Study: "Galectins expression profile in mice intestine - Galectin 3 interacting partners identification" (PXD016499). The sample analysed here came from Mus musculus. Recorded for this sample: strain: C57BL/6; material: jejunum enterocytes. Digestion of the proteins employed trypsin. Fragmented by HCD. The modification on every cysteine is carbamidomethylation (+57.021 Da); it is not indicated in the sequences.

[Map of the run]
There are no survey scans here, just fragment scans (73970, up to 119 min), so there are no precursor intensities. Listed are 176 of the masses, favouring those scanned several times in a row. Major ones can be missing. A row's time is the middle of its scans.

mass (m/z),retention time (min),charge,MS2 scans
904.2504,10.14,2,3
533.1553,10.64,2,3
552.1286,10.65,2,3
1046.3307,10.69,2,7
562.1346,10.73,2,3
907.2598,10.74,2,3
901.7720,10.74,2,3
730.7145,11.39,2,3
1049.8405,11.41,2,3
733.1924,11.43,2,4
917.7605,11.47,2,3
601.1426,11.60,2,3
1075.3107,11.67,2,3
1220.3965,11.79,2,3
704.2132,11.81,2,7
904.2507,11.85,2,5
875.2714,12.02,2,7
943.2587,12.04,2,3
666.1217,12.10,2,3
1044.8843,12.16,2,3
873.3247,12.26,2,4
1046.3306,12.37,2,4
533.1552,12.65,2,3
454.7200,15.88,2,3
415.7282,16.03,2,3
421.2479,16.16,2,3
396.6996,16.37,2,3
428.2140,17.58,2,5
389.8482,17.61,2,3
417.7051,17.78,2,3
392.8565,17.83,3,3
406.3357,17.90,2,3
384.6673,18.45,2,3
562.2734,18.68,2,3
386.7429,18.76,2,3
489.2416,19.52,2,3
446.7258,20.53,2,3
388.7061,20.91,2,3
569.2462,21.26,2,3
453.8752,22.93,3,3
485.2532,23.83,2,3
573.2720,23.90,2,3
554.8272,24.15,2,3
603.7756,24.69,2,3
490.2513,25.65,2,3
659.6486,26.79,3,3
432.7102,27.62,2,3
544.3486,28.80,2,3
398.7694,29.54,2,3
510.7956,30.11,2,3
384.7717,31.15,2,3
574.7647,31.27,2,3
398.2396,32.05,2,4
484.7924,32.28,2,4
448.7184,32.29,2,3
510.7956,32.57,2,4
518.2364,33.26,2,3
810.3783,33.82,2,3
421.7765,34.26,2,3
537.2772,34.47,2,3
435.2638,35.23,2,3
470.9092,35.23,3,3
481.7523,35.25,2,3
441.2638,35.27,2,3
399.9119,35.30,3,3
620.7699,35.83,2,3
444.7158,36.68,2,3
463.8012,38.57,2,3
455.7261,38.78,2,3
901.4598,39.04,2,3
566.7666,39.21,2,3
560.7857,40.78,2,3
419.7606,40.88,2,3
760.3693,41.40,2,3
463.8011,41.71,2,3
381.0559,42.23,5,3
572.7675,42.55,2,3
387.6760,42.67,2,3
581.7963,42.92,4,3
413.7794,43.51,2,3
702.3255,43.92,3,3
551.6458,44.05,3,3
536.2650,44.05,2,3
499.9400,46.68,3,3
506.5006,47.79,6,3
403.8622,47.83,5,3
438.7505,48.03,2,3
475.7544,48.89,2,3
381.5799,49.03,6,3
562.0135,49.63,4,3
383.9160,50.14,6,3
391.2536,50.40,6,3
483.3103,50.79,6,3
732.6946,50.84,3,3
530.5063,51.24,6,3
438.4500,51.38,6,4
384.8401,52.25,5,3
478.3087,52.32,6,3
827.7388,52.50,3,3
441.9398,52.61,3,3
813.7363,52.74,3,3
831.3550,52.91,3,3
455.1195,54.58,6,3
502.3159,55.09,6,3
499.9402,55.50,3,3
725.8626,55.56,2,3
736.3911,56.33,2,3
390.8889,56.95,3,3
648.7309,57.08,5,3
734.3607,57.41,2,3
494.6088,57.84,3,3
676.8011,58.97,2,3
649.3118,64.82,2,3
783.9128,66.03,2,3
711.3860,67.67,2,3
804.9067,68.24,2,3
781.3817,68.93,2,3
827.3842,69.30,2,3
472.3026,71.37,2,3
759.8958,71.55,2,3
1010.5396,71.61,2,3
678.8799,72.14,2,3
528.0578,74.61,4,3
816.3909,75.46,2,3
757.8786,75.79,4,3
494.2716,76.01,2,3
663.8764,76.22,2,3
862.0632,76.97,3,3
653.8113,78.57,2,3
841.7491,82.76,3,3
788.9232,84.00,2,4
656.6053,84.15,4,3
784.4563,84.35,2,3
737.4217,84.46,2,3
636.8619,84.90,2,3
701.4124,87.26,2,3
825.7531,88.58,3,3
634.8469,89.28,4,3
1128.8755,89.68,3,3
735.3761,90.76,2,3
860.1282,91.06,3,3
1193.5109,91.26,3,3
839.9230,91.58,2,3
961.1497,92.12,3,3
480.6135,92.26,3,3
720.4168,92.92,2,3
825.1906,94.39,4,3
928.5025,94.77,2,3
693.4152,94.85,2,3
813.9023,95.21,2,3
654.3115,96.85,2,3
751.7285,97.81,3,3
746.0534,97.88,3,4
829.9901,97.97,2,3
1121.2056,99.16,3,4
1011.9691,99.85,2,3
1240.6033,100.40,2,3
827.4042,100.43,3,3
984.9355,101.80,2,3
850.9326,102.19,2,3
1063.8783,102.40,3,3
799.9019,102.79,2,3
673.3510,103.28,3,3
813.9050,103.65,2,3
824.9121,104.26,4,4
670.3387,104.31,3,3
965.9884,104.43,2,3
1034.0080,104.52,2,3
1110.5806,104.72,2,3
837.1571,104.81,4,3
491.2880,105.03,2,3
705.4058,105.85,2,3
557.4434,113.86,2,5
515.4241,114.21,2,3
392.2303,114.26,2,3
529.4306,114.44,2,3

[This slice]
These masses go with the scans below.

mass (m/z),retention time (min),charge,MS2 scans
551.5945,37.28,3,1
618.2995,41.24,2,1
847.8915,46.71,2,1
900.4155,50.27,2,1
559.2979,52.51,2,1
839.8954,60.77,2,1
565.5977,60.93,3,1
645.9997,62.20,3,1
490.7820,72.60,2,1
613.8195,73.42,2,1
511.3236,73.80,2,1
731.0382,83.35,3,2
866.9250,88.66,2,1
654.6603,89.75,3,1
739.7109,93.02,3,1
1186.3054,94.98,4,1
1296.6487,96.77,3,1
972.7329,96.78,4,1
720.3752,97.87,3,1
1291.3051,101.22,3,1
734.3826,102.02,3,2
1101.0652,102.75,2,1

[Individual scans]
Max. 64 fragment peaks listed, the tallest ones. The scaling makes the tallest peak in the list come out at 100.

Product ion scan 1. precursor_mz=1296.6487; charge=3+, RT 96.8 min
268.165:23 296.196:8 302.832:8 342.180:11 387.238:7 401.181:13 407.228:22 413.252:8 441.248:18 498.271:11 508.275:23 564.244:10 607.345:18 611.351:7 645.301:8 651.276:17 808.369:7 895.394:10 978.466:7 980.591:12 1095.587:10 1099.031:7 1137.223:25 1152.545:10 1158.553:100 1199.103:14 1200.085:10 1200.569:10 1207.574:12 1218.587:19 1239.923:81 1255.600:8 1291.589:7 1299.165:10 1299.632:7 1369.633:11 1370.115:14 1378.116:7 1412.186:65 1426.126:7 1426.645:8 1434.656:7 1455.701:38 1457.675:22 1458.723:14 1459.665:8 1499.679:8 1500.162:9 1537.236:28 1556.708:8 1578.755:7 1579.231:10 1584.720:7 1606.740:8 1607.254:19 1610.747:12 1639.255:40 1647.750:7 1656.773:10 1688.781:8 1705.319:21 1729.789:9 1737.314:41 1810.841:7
Proposed peptide: GIPFPVGM[Oxidation]YSPESLSLAENTSNVRDDDIFIVTYPK
Match probability: 0.90
Assigned peaks:
b3 268.165
internal PFP 342.180
internal PVGM[Oxidation] 401.181
y3 407.228
internal PFPV 441.248
y4 508.275
internal PVGM[Oxidation]Y 564.244
y5 607.345
b6 611.351
internal PFPVGM[Oxidation] 645.301
internal PVGM[Oxidation]YS 651.276
b9 978.466
y8 980.591
y9 1095.587
y19^2 1099.031
y21^2 1199.103
y32^3 1207.574
y33^3 1239.923
b12 1291.589
y23^2 1299.165
y25^2 1412.186
y26^2 1455.701
y27^2 1537.236
b15 1578.755
b29^2 1584.720
y28^2 1610.747
y29^2 1639.255
y30^2 1688.781
y31-CH4SO^2 1705.319
y31^2 1737.314
y32^2 1810.841

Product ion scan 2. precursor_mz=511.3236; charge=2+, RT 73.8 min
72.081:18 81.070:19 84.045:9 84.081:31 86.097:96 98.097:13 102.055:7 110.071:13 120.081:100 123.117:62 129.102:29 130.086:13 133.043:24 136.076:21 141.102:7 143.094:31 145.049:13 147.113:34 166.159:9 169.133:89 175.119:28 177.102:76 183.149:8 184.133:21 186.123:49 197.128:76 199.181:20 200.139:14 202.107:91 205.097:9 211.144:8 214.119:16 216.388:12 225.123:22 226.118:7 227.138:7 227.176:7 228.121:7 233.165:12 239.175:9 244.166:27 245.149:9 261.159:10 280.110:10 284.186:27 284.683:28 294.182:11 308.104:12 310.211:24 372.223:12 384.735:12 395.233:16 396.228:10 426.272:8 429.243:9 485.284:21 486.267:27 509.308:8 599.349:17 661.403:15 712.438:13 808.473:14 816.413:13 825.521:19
Proposed peptide: [Delta:H(2)C(2)]-AVILIGGPQK
Match probability: 0.80
Assigned peaks:
immonium V 72.081
immonium Q-NH3 84.045
immonium K-NH3 84.081
immonium L/I 86.097
y1-H2O 129.102
y1-NH3 130.086
y1 147.113
a2 169.133
b2 197.128
b3 310.211
y3 372.223
y4 429.243
y5 486.267
y6 599.349
y7 712.438
y8 825.521

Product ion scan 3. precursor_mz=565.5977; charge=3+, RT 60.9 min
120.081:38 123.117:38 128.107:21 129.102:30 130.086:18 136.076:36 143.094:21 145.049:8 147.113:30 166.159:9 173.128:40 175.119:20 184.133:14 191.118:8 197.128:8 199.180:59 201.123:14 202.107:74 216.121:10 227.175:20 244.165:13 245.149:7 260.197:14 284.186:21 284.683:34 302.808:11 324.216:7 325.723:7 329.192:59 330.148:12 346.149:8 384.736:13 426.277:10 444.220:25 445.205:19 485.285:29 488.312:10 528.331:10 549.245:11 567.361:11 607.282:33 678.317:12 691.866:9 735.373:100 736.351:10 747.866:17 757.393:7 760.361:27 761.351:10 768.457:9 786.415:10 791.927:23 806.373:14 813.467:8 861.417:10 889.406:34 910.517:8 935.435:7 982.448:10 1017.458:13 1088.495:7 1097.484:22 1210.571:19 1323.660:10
Proposed peptide: [Acetyl]-IFRDGEEAGAYDGPR
Match probability: 0.45
Assigned peaks:
immonium F 120.081
a1 128.107
immonium Y 136.076
y1 175.119
y3 329.192
y4 444.220
b7^2 445.205
y5 607.282
y6 678.317
b6 760.361
y8 806.373
b7 889.406
b9 1017.458
b10 1088.495

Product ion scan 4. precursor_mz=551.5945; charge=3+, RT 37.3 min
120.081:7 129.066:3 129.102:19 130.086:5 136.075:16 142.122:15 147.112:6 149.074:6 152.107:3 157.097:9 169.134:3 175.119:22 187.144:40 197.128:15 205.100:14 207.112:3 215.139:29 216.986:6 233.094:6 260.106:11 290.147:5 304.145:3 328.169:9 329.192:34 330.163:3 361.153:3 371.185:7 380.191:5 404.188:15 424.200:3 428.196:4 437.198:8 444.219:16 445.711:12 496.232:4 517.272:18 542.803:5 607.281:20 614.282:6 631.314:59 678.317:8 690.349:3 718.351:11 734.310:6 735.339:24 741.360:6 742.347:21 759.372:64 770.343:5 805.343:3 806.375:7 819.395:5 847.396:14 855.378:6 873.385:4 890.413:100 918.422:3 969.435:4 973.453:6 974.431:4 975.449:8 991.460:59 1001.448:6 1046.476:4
Proposed peptide: IFRDGEEAGAYDGPR
Match probability: 0.99
Assigned peaks:
immonium F 120.081
immonium Y 136.075
y1 175.119
y5^2 304.145
y3 329.192
b7^2 424.200
y4 444.219
y5 607.281
y6 678.317
b6 718.351
y7 735.339
y14^2 770.343
y8 806.375
a7 819.395
b7 847.396
b8 918.422
b9 975.449
b10 1046.476

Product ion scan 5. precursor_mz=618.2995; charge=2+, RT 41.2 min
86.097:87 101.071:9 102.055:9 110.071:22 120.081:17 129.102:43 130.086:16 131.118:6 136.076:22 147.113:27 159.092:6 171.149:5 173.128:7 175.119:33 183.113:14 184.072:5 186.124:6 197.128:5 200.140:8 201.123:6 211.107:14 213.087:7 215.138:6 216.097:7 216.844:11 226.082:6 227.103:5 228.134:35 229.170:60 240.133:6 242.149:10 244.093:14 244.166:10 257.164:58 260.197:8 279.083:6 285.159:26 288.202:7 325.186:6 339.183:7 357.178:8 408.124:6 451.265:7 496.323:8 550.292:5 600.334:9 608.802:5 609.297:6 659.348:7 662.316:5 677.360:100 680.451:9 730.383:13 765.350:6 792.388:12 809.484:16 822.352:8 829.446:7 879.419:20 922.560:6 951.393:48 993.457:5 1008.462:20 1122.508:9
Proposed peptide: INESDPEYLR
Match probability: 0.99
Assigned peaks:
immonium L/I 86.097
immonium E 102.055
immonium Y 136.076
y1 175.119
a2 200.140
b2-NH3 211.107
b2 228.134
y2 288.202
y5^2 339.183
b3 357.178
y3 451.265
p-H2O^2 609.297
y5-H2O 659.348
y5 677.360
y6 792.388
y7 879.419
y8 1008.462
y9 1122.508

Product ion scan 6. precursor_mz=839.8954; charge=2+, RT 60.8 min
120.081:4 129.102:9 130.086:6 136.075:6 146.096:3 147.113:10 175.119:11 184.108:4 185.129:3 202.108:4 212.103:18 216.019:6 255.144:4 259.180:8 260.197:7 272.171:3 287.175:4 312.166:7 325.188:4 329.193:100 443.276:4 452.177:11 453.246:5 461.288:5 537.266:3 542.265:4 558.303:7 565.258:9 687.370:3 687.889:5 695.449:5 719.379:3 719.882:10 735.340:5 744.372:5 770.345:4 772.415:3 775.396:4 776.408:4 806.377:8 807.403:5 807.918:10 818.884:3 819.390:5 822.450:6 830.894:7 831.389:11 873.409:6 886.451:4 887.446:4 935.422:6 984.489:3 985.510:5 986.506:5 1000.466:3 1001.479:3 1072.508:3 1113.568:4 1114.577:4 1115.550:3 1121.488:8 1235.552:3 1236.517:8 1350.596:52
Relative to scan 4, this peptide measures about 26.01 Da heavier. Shared peaks include scan 4's y1, y3, y7, y8 and y14^2. Shifted by that mass: scan 4's b6 to 744.372, b7 to 873.409, b9 to 1001.479, b10 to 1072.508.
Proposed peptide: [Delta:H(2)C(2)]-IFRDGEEAGAYDGPR
Match probability: 0.80
Assigned peaks:
immonium F 120.081
immonium Y 136.075
y1 175.119
y2-NH3 255.144
a2 259.180
y2 272.171
b2 287.175
y3-NH3 312.166
y3 329.193
b3 443.276
b4 558.303
y7 735.340
b6 744.372
y14^2 770.345
y8 806.377
p-H2O^2 830.894
p-NH3^2 831.389
b7 873.409
y9 935.422
b9 1001.479
b10 1072.508
y11 1121.488
y12 1236.517
b12 1350.596

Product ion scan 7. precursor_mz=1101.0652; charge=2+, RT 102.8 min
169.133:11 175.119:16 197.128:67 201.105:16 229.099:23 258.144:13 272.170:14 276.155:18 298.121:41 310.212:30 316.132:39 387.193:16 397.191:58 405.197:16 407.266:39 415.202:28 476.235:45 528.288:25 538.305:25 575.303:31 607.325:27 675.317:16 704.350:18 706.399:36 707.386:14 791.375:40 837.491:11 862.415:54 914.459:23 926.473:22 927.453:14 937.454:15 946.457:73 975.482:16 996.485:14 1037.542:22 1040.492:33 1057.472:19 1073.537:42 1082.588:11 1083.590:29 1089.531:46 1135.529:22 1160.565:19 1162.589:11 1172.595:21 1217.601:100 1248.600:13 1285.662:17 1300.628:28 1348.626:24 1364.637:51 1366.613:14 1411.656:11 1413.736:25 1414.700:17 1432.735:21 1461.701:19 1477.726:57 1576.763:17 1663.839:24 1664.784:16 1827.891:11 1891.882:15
Proposed peptide: [Delta:H(2)C(2)]-LGIPMSVLM[Oxidation]GANIASEVAEEK
Match probability: 0.85
Assigned peaks:
a2 169.133
b2 197.128
internal PM-CO 201.105
internal PM 229.099
y2-H2O 258.144
y2 276.155
internal PMS-H2O 298.121
b3 310.212
internal PMS 316.132
y3-H2O 387.193
y3 405.197
b4 407.266
internal PMSV 415.202
y4 476.235
internal PMSVL 528.288
b5 538.305
y5 575.303
b6-H2O 607.325
internal PMSVLM[Oxidation] 675.317
y6 704.350
b7-H2O 706.399
y7 791.375
b8 837.491
y8 862.415
y18-CH4SO^2 914.459
y18-H2O^2 937.454
y18^2 946.457
y10 1089.531
y11 1160.565
y12 1217.601
y13-CH4SO 1300.628
y13 1364.637
y14 1477.726
y16 1663.839

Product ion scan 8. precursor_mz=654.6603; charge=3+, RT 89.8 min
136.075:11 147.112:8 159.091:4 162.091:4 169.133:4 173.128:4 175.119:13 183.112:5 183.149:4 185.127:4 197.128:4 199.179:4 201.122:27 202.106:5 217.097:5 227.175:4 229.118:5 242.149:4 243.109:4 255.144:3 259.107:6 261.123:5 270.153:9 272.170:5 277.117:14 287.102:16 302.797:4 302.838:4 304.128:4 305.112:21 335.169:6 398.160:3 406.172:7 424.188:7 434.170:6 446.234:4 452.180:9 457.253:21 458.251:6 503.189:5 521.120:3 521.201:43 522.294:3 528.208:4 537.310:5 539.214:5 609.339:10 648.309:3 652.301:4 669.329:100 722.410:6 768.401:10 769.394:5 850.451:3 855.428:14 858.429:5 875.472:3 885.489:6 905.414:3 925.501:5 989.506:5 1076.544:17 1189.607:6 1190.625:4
Proposed peptide: DLQSSNQLSNH[Oxidation]ISSLFR
Match probability: 0.90
Assigned peaks:
y1 175.119
a2 201.122
b2 229.118
y4 522.294
y5 609.339
y6 722.410
y15-H2O^2 858.429
y7 875.472
y8 989.506
y9 1076.544

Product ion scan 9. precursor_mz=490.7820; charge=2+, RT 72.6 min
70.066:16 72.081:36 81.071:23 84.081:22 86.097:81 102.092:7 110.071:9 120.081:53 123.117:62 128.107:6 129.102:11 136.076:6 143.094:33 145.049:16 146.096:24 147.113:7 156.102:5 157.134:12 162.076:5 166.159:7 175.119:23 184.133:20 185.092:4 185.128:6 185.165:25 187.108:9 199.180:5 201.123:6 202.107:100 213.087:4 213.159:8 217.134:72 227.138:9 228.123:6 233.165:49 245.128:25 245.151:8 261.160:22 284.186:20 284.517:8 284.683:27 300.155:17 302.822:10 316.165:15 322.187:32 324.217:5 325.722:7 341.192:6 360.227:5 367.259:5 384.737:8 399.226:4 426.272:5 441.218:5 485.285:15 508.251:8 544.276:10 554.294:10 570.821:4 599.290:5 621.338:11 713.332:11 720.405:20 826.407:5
Proposed peptide: FIVIADFR
Match probability: 0.98
Assigned peaks:
immonium V 72.081
immonium L/I 86.097
immonium F 120.081
y1 175.119
a2 233.165
b2 261.160
internal IAD 300.155
y2 322.187
b3 360.227
internal VIAD 399.226
y4 508.251
y5 621.338
y6 720.405

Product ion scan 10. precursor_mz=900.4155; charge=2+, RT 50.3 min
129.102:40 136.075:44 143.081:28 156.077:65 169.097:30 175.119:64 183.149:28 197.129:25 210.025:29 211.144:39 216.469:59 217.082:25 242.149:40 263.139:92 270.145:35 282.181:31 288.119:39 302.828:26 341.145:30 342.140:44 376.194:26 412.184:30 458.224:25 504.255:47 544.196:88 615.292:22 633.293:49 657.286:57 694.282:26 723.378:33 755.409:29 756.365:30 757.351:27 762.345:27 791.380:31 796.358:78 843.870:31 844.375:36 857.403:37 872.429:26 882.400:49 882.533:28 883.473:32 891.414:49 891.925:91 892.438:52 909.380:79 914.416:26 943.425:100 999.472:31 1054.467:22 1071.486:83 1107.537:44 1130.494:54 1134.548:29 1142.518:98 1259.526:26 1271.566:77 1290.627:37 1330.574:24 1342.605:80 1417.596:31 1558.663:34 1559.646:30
Proposed peptide: LPATSAESESAVISDGEH
Match probability: 0.85
Assigned peaks:
y1 156.077
a2 183.149
b2 211.144
internal PAT 270.145
b3 282.181
internal SAE 288.119
y3 342.140
y5 544.196
y6 657.286
y7 756.365
y17^2 843.870
y17^2+i 844.375
p-H2O^2 891.414
y9 914.416
y11 1130.494
y12 1259.526
y13 1330.574
y14 1417.596
Apparently also in the isolation window: AAVSEAEAQFYEQNSR, charge 2, m/z 900.41; its peaks: b2 143.081, y1 175.119, b3 242.149, y3 376.194, b5 458.224, y4 504.255, y5 633.293, y6 796.358, b9 857.403, y7 943.425, y8 1071.486, y9 1142.518, y10 1271.566, y11 1342.605

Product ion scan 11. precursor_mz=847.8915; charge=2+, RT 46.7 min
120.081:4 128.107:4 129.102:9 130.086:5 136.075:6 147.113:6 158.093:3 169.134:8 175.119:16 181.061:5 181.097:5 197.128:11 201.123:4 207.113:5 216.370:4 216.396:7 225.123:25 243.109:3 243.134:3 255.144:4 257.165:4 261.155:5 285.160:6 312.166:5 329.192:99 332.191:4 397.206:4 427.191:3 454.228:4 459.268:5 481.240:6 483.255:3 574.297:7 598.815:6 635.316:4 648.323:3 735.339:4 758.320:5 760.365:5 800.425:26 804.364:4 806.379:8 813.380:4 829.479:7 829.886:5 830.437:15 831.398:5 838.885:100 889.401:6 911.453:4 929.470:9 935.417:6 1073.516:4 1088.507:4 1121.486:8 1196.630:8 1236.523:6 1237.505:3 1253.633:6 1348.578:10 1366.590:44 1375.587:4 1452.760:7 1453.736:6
Relative to scan 4, this peptide measures about 42.01 Da heavier. The peaks in common include that scan's y1, y3, y7 and y8. Moved by the same mass: scan 4's b6 to 760.365, b7 to 889.401, b10 to 1088.507.
Proposed peptide: [Acetyl]-IFRDGEEAGAYDGPR
Match probability: 0.80
Assigned peaks:
immonium F 120.081
a1 128.107
immonium Y 136.075
y1-NH3 158.093
y1 175.119
y2-NH3 255.144
b2-H2O 285.160
y3-NH3 312.166
y3 329.192
y4-NH3 427.191
b3 459.268
b4 574.297
y7 735.339
b6 760.365
y8 806.379
p-H2O^2 838.885
b7 889.401
y9 935.417
b10 1088.507
y11 1121.486
y12 1236.523
b12-H2O 1348.578
b12 1366.590
y13-NH3 1375.587

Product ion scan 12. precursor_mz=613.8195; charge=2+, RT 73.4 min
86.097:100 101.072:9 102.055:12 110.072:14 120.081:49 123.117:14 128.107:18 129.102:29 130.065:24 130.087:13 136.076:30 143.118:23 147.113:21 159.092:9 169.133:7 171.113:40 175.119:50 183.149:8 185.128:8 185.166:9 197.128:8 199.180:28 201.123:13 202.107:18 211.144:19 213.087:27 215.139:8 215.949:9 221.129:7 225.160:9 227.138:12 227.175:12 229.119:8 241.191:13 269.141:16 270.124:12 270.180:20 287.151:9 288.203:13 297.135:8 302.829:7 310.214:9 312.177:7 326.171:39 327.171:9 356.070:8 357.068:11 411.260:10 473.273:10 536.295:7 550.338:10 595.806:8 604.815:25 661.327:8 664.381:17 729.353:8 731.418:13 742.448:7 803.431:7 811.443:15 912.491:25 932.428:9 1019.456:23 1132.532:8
Proposed peptide: QWTFNYVLR
Match probability: 0.99
Assigned peaks:
immonium L/I 86.097
a1 101.072
immonium F 120.081
immonium Y 136.076
immonium W 159.092
y1 175.119
a2 287.151
y2 288.203
b2-H2O 297.135
y4 550.338
p-H2O^2 604.815
y5 664.381
y6 811.443
y7 912.491

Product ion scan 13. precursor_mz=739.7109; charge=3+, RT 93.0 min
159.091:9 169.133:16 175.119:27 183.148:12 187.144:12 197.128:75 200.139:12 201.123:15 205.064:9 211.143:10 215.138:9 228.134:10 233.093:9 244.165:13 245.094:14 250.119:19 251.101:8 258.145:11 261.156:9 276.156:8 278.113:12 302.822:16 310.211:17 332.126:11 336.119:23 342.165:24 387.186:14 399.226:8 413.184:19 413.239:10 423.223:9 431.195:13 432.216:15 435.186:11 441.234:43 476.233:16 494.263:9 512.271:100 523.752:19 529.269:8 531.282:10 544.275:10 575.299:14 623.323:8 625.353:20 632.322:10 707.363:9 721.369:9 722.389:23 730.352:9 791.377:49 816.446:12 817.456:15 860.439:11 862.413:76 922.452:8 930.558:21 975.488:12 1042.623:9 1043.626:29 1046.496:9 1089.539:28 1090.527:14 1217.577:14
Proposed peptide: [Acetyl]-LGIPMSVLM[Oxidation]GANIASEVAEEK
Match probability: 0.35
Assigned peaks:
y2-H2O 258.145
y2 276.156
y3-H2O 387.186
y4 476.233
y5 575.299
b6-H2O 623.323
b7-H2O 722.389
y14-H2O^2 730.352
y7 791.377
y8 862.413
y9 975.488
y10 1089.539
y12 1217.577

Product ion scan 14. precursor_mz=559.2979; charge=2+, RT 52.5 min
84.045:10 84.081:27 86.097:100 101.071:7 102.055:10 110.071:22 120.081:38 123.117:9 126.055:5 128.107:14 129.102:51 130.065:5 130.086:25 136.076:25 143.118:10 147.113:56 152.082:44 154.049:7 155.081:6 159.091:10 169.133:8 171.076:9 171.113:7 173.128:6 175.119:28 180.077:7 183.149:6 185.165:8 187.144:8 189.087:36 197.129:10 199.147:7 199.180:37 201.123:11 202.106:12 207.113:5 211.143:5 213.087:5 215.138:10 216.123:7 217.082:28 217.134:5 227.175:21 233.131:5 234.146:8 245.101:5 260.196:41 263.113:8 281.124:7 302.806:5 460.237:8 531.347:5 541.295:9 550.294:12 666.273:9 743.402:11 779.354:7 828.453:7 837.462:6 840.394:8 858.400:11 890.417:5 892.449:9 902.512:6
Proposed peptide: [Acetyl]-HTLSYVDIK
Match probability: 0.85
Assigned peaks:
immonium K-NH3 84.081
immonium L/I 86.097
immonium H 110.071
y1-H2O 129.102
y1-NH3 130.086
immonium Y 136.076
y1 147.113
a1 152.082
b1 180.077
y2 260.196
b2-H2O 263.113
b2 281.124
p-H2O^2 550.294
b7-H2O 840.394
b7 858.400

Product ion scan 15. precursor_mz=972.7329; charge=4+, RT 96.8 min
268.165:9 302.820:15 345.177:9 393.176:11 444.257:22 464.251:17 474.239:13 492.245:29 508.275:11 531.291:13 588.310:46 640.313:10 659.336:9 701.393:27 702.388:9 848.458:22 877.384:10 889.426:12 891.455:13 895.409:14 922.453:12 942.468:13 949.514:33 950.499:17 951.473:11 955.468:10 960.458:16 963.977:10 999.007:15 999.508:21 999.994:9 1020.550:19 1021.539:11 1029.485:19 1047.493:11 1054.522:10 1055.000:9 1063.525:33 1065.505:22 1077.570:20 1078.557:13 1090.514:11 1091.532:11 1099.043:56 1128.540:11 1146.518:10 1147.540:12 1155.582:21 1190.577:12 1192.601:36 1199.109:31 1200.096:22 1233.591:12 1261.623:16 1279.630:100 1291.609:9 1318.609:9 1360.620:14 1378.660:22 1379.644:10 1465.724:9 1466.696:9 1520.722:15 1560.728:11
The same neutral mass as scan 1, at another charge and at about the same time. Shared peaks include scan 1's b3, b12, y4, y19^2 and y21^2.
Proposed peptide: GIPFPVGM[Oxidation]YSPESLSLAENTSNVRDDDIFIVTYPK
Match probability: 0.90
Assigned peaks:
b3 268.165
y4 508.275
y15^2 891.455
b9-H2O 960.458
y17^2 999.007
y17^2+i 999.508
b10-H2O 1047.493
y18-H2O^2 1054.522
y18-NH3^2 1055.000
y18^2 1063.525
b10 1065.505
y19-NH3^2 1090.514
y19^2 1099.043
y20^2 1155.582
y21-NH3^2 1190.577
y21^2 1199.109
b12 1291.609
b13-H2O 1360.620
b13 1378.660
b15-H2O 1560.728

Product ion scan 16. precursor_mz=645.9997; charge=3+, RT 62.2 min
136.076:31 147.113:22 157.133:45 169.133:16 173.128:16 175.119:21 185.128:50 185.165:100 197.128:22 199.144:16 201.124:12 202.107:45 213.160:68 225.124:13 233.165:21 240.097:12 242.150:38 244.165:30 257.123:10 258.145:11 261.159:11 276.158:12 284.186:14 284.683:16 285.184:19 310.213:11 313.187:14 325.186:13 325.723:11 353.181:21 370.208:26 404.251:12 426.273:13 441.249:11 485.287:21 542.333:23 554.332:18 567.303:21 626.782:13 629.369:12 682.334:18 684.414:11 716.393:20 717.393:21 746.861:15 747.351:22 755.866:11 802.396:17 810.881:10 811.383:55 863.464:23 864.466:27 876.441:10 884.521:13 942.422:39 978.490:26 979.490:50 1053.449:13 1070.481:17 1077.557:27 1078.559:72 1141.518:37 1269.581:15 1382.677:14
Proposed peptide: LALQQLQAQMEDYKEK
Match probability: 0.99
Assigned peaks:
immonium Y 136.076
y1 147.113
a2 157.133
b2 185.128
y2-H2O 258.145
y2 276.158
internal ALQ 313.187
internal LQQ 370.208
y3 404.251
b4 426.273
internal ALQQ 441.249
b5 554.332
y10-NH3^2 626.782
y5 682.334
y12-H2O^2 746.861
y12-NH3^2 747.351
y12^2 755.866
y13-H2O^2 810.881
y6 811.383
y14^2 876.441
y7 942.422
y8-NH3 1053.449
y8 1070.481
y9 1141.518
y10 1269.581
y11 1382.677

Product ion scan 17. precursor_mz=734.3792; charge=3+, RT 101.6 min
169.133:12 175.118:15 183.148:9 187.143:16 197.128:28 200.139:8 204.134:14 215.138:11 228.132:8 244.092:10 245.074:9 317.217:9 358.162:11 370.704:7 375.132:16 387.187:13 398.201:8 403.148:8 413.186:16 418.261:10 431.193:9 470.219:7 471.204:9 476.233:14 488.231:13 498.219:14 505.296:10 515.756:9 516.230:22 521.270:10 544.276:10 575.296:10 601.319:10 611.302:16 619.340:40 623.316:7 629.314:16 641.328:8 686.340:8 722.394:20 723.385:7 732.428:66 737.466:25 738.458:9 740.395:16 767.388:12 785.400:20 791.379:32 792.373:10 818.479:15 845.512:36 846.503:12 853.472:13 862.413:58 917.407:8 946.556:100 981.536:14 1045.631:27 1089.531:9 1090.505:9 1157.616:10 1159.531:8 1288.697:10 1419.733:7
Proposed peptide: [Delta:H(2)C(2)]-LGIPM[Oxidation]SVLMGANIASEVAEEK
Match probability: 0.35
Assigned peaks:
a2 169.133
b2 197.128
y3-H2O 387.187
internal PM[Oxidation]SV 431.193
y4 476.233
internal PM[Oxidation]SVL 544.276
y5 575.296
b6-H2O 623.316
b6 641.328
y6-H2O 686.340
b7-H2O 722.394
b7 740.395
y7 791.379
b8 853.472
y8 862.413
y10 1089.531

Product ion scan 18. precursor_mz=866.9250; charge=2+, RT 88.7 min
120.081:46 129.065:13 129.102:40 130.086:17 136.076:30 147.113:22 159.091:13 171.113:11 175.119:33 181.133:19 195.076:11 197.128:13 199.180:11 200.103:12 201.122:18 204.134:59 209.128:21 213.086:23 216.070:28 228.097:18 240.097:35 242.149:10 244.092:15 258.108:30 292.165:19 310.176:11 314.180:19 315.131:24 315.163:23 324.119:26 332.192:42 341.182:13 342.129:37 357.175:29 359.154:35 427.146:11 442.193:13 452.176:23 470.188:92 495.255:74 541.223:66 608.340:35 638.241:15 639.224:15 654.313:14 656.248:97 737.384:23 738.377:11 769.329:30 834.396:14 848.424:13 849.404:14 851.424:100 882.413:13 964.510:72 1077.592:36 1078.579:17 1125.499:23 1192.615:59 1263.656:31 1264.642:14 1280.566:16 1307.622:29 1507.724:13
Proposed peptide: [Gln->pyro-Glu]-QTEQADLINELYQGK
Match probability: 0.99
Assigned peaks:
y1-H2O 129.102
y1-NH3 130.086
immonium Y 136.076
y1 147.113
b2-H2O 195.076
internal QA 200.103
y2 204.134
b2 213.086
internal EQ-H2O 240.097
internal NE 244.092
internal EQ 258.108
y3-H2O 314.180
internal QAD 315.131
y3-NH3 315.163
b3-H2O 324.119
y3 332.192
b3 342.129
internal INE 357.175
internal TEQ 359.154
a4 442.193
b4-H2O 452.176
b4 470.188
y4 495.255
b5 541.223
y5 608.340
b6-H2O 638.241
b6-NH3 639.224
b6 656.248
y6 737.384
b7 769.329
y7-NH3 834.396
y7 851.424
b8 882.413
y8 964.510
y9 1077.592
b10 1125.499
y10 1192.615
y11 1263.656

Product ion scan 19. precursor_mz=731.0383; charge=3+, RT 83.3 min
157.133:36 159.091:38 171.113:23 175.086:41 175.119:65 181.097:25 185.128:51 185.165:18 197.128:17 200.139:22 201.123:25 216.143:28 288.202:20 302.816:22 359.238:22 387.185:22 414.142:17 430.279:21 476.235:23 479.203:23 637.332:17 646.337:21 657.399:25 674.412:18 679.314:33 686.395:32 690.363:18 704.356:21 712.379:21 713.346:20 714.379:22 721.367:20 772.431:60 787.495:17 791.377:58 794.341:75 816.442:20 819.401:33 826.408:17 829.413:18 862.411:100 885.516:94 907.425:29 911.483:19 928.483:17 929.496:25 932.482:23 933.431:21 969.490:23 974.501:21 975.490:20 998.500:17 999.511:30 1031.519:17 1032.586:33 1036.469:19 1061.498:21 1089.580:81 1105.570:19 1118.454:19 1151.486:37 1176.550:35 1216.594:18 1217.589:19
Compared with scan 7, this peptide measures about 10.02 Da lighter. Recurring here: that scan's y4, y6, y7, y8 and y12.
Proposed peptide: LGIPM[Oxidation]SVLM[Oxidation]GANIASEVAEEK
Match probability: 0.90
Assigned peaks:
b2 171.113
y3-H2O 387.185
y4 476.235
y6 704.356
b7 714.379
y7 791.377
y8 862.411
b9 974.501
y9 975.490
b10 1031.519
b12 1216.594
y12 1217.589
Apparently also in the isolation window: GNWGYLDQVAALR, charge 2, m/z 731.88; its peaks: y1 175.119, y2 288.202, y3 359.238, y4 430.279, y6 657.399, y7 772.431, y8 885.516

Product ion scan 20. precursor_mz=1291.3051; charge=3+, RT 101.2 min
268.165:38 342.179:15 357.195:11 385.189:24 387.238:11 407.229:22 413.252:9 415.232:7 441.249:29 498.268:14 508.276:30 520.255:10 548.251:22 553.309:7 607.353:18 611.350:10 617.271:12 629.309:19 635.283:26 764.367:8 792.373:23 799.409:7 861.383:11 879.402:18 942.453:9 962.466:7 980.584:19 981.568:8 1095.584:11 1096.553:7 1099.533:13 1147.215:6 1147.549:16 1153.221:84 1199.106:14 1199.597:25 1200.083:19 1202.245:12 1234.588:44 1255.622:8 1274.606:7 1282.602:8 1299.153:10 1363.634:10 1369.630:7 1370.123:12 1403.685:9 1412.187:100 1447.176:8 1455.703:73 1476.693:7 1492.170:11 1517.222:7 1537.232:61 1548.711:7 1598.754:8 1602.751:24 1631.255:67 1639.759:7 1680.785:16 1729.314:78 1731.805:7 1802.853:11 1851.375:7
Compared with scan 15, this peptide measures about 16.01 Da lighter. Shared peaks include that scan's b3, y4 and y21^2.
Proposed peptide: GIPFPVGMYSPESLSLAENTSNVRDDDIFIVTYPK
Match probability: 0.90
Assigned peaks:
b3 268.165
internal PFP 342.179
y3 407.229
b4 415.232
internal PFPVG 498.268
y4 508.276
y5 607.353
b6 611.350
b8 799.409
b9 962.466
y8 980.584
y9 1095.584
y21^2 1199.106
y21^2+i 1199.597
y32^3 1202.245
y33^3 1234.588
y22^2 1255.622
y23^2 1299.153
y25-NH3^2 1403.685
y25^2 1412.187
y26-NH3^2 1447.176
y26^2 1455.703
y27^2 1537.232
y28^2 1602.751
y29^2 1631.255
y30^2 1680.785
y31^2 1729.314
y32^2 1802.853
y33^2 1851.375

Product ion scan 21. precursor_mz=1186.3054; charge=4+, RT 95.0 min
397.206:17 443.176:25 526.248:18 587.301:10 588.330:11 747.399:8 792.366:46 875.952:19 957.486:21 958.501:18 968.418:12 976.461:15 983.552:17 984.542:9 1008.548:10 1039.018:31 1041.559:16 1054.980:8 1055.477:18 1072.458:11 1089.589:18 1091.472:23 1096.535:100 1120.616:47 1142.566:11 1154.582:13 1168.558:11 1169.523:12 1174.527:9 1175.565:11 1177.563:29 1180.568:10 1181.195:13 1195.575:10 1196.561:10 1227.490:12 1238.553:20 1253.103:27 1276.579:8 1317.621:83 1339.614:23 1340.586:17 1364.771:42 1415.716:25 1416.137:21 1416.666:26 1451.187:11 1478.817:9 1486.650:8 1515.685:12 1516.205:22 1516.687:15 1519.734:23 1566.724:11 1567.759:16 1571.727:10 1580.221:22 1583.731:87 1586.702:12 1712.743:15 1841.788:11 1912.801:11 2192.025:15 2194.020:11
Proposed peptide: RITVEEALAHPYLEQYYDPTDEPVAEEPFTFDM[Oxidation]ELDDLPK
Match probability: 0.90
Assigned peaks:
internal EPVA 397.206
internal PTDE 443.176
internal PVAEE 526.248
y5 587.301
b13^2 747.399
y13^2 792.366
b15^2 875.952
b16^2 957.486
y8 976.461
b9 983.552
b17^2 1039.018
y18^2 1054.980
y18^2+i 1055.477
y9 1091.472
b18^2 1096.535
b10 1120.616
b20^2 1195.575
y10 1238.553
b21^2 1253.103
b22^2 1317.621
y11 1339.614
b25^2 1451.187
y12 1486.650
b26^2 1515.685
y13-NH3 1566.724
b27-NH3^2 1571.727
b27^2 1580.221
y13 1583.731
y14 1712.743
y15 1841.788
b18 2192.025

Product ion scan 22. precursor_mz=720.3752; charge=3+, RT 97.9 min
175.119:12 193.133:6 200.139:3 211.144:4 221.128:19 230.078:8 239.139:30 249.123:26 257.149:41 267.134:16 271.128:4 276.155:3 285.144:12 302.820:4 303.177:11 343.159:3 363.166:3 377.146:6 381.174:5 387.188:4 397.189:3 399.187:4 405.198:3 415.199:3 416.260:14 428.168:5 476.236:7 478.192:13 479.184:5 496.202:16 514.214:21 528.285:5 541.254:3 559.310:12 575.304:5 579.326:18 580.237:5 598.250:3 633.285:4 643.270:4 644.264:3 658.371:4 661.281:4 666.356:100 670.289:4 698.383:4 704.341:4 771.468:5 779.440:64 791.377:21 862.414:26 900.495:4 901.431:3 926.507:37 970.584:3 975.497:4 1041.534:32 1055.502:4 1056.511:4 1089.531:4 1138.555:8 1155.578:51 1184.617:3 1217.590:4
Compared with scan 19, this peptide measures about 31.99 Da lighter. Recurring here: scan 19's y4, y6, y7, y8, y9 and y12. Moved by the same mass: scan 19's b12 to 1184.617.
Proposed peptide: LGIPMSVLMGANIASEVAEEK
Match probability: 0.90
Assigned peaks:
y2 276.155
y3-H2O 387.188
y3 405.198
y4 476.236
y5 575.304
b7 698.383
y6 704.341
y7 791.377
y8 862.414
y9 975.497
y10 1089.531
b12 1184.617
y12 1217.590

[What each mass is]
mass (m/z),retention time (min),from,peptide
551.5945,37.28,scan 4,IFRDGEEAGAYDGPR
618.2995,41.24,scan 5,INESDPEYLR
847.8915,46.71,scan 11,[Acetyl]-IFRDGEEAGAYDGPR (uncertain)
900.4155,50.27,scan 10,LPATSAESESAVISDGEH
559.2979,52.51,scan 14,[Acetyl]-HTLSYVDIK
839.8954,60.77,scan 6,[Delta:H(2)C(2)]-IFRDGEEAGAYDGPR (uncertain)
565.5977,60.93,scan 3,[Acetyl]-IFRDGEEAGAYDGPR (only a guess)
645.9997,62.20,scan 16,LALQQLQAQMEDYKEK
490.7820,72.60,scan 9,FIVIADFR
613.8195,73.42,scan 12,QWTFNYVLR
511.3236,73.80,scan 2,[Delta:H(2)C(2)]-AVILIGGPQK (uncertain)
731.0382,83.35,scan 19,LGIPM[Oxidation]SVLM[Oxidation]GANIASEVAEEK
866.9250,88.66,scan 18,[Gln->pyro-Glu]-QTEQADLINELYQGK
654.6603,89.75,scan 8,DLQSSNQLSNH[Oxidation]ISSLFR
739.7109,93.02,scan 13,[Acetyl]-LGIPMSVLM[Oxidation]GANIASEVAEEK (only a guess)
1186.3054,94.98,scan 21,RITVEEALAHPYLEQYYDPTDEPVAEEPFTFDM[Oxidation]ELDDLPK
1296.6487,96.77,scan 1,GIPFPVGM[Oxidation]YSPESLSLAENTSNVRDDDIFIVTYPK
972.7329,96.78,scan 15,GIPFPVGM[Oxidation]YSPESLSLAENTSNVRDDDIFIVTYPK
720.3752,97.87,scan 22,LGIPMSVLMGANIASEVAEEK
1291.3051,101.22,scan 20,GIPFPVGMYSPESLSLAENTSNVRDDDIFIVTYPK
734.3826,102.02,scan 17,[Delta:H(2)C(2)]-LGIPM[Oxidation]SVLMGANIASEVAEEK (only a guess)
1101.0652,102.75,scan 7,[Delta:H(2)C(2)]-LGIPMSVLM[Oxidation]GANIASEVAEEK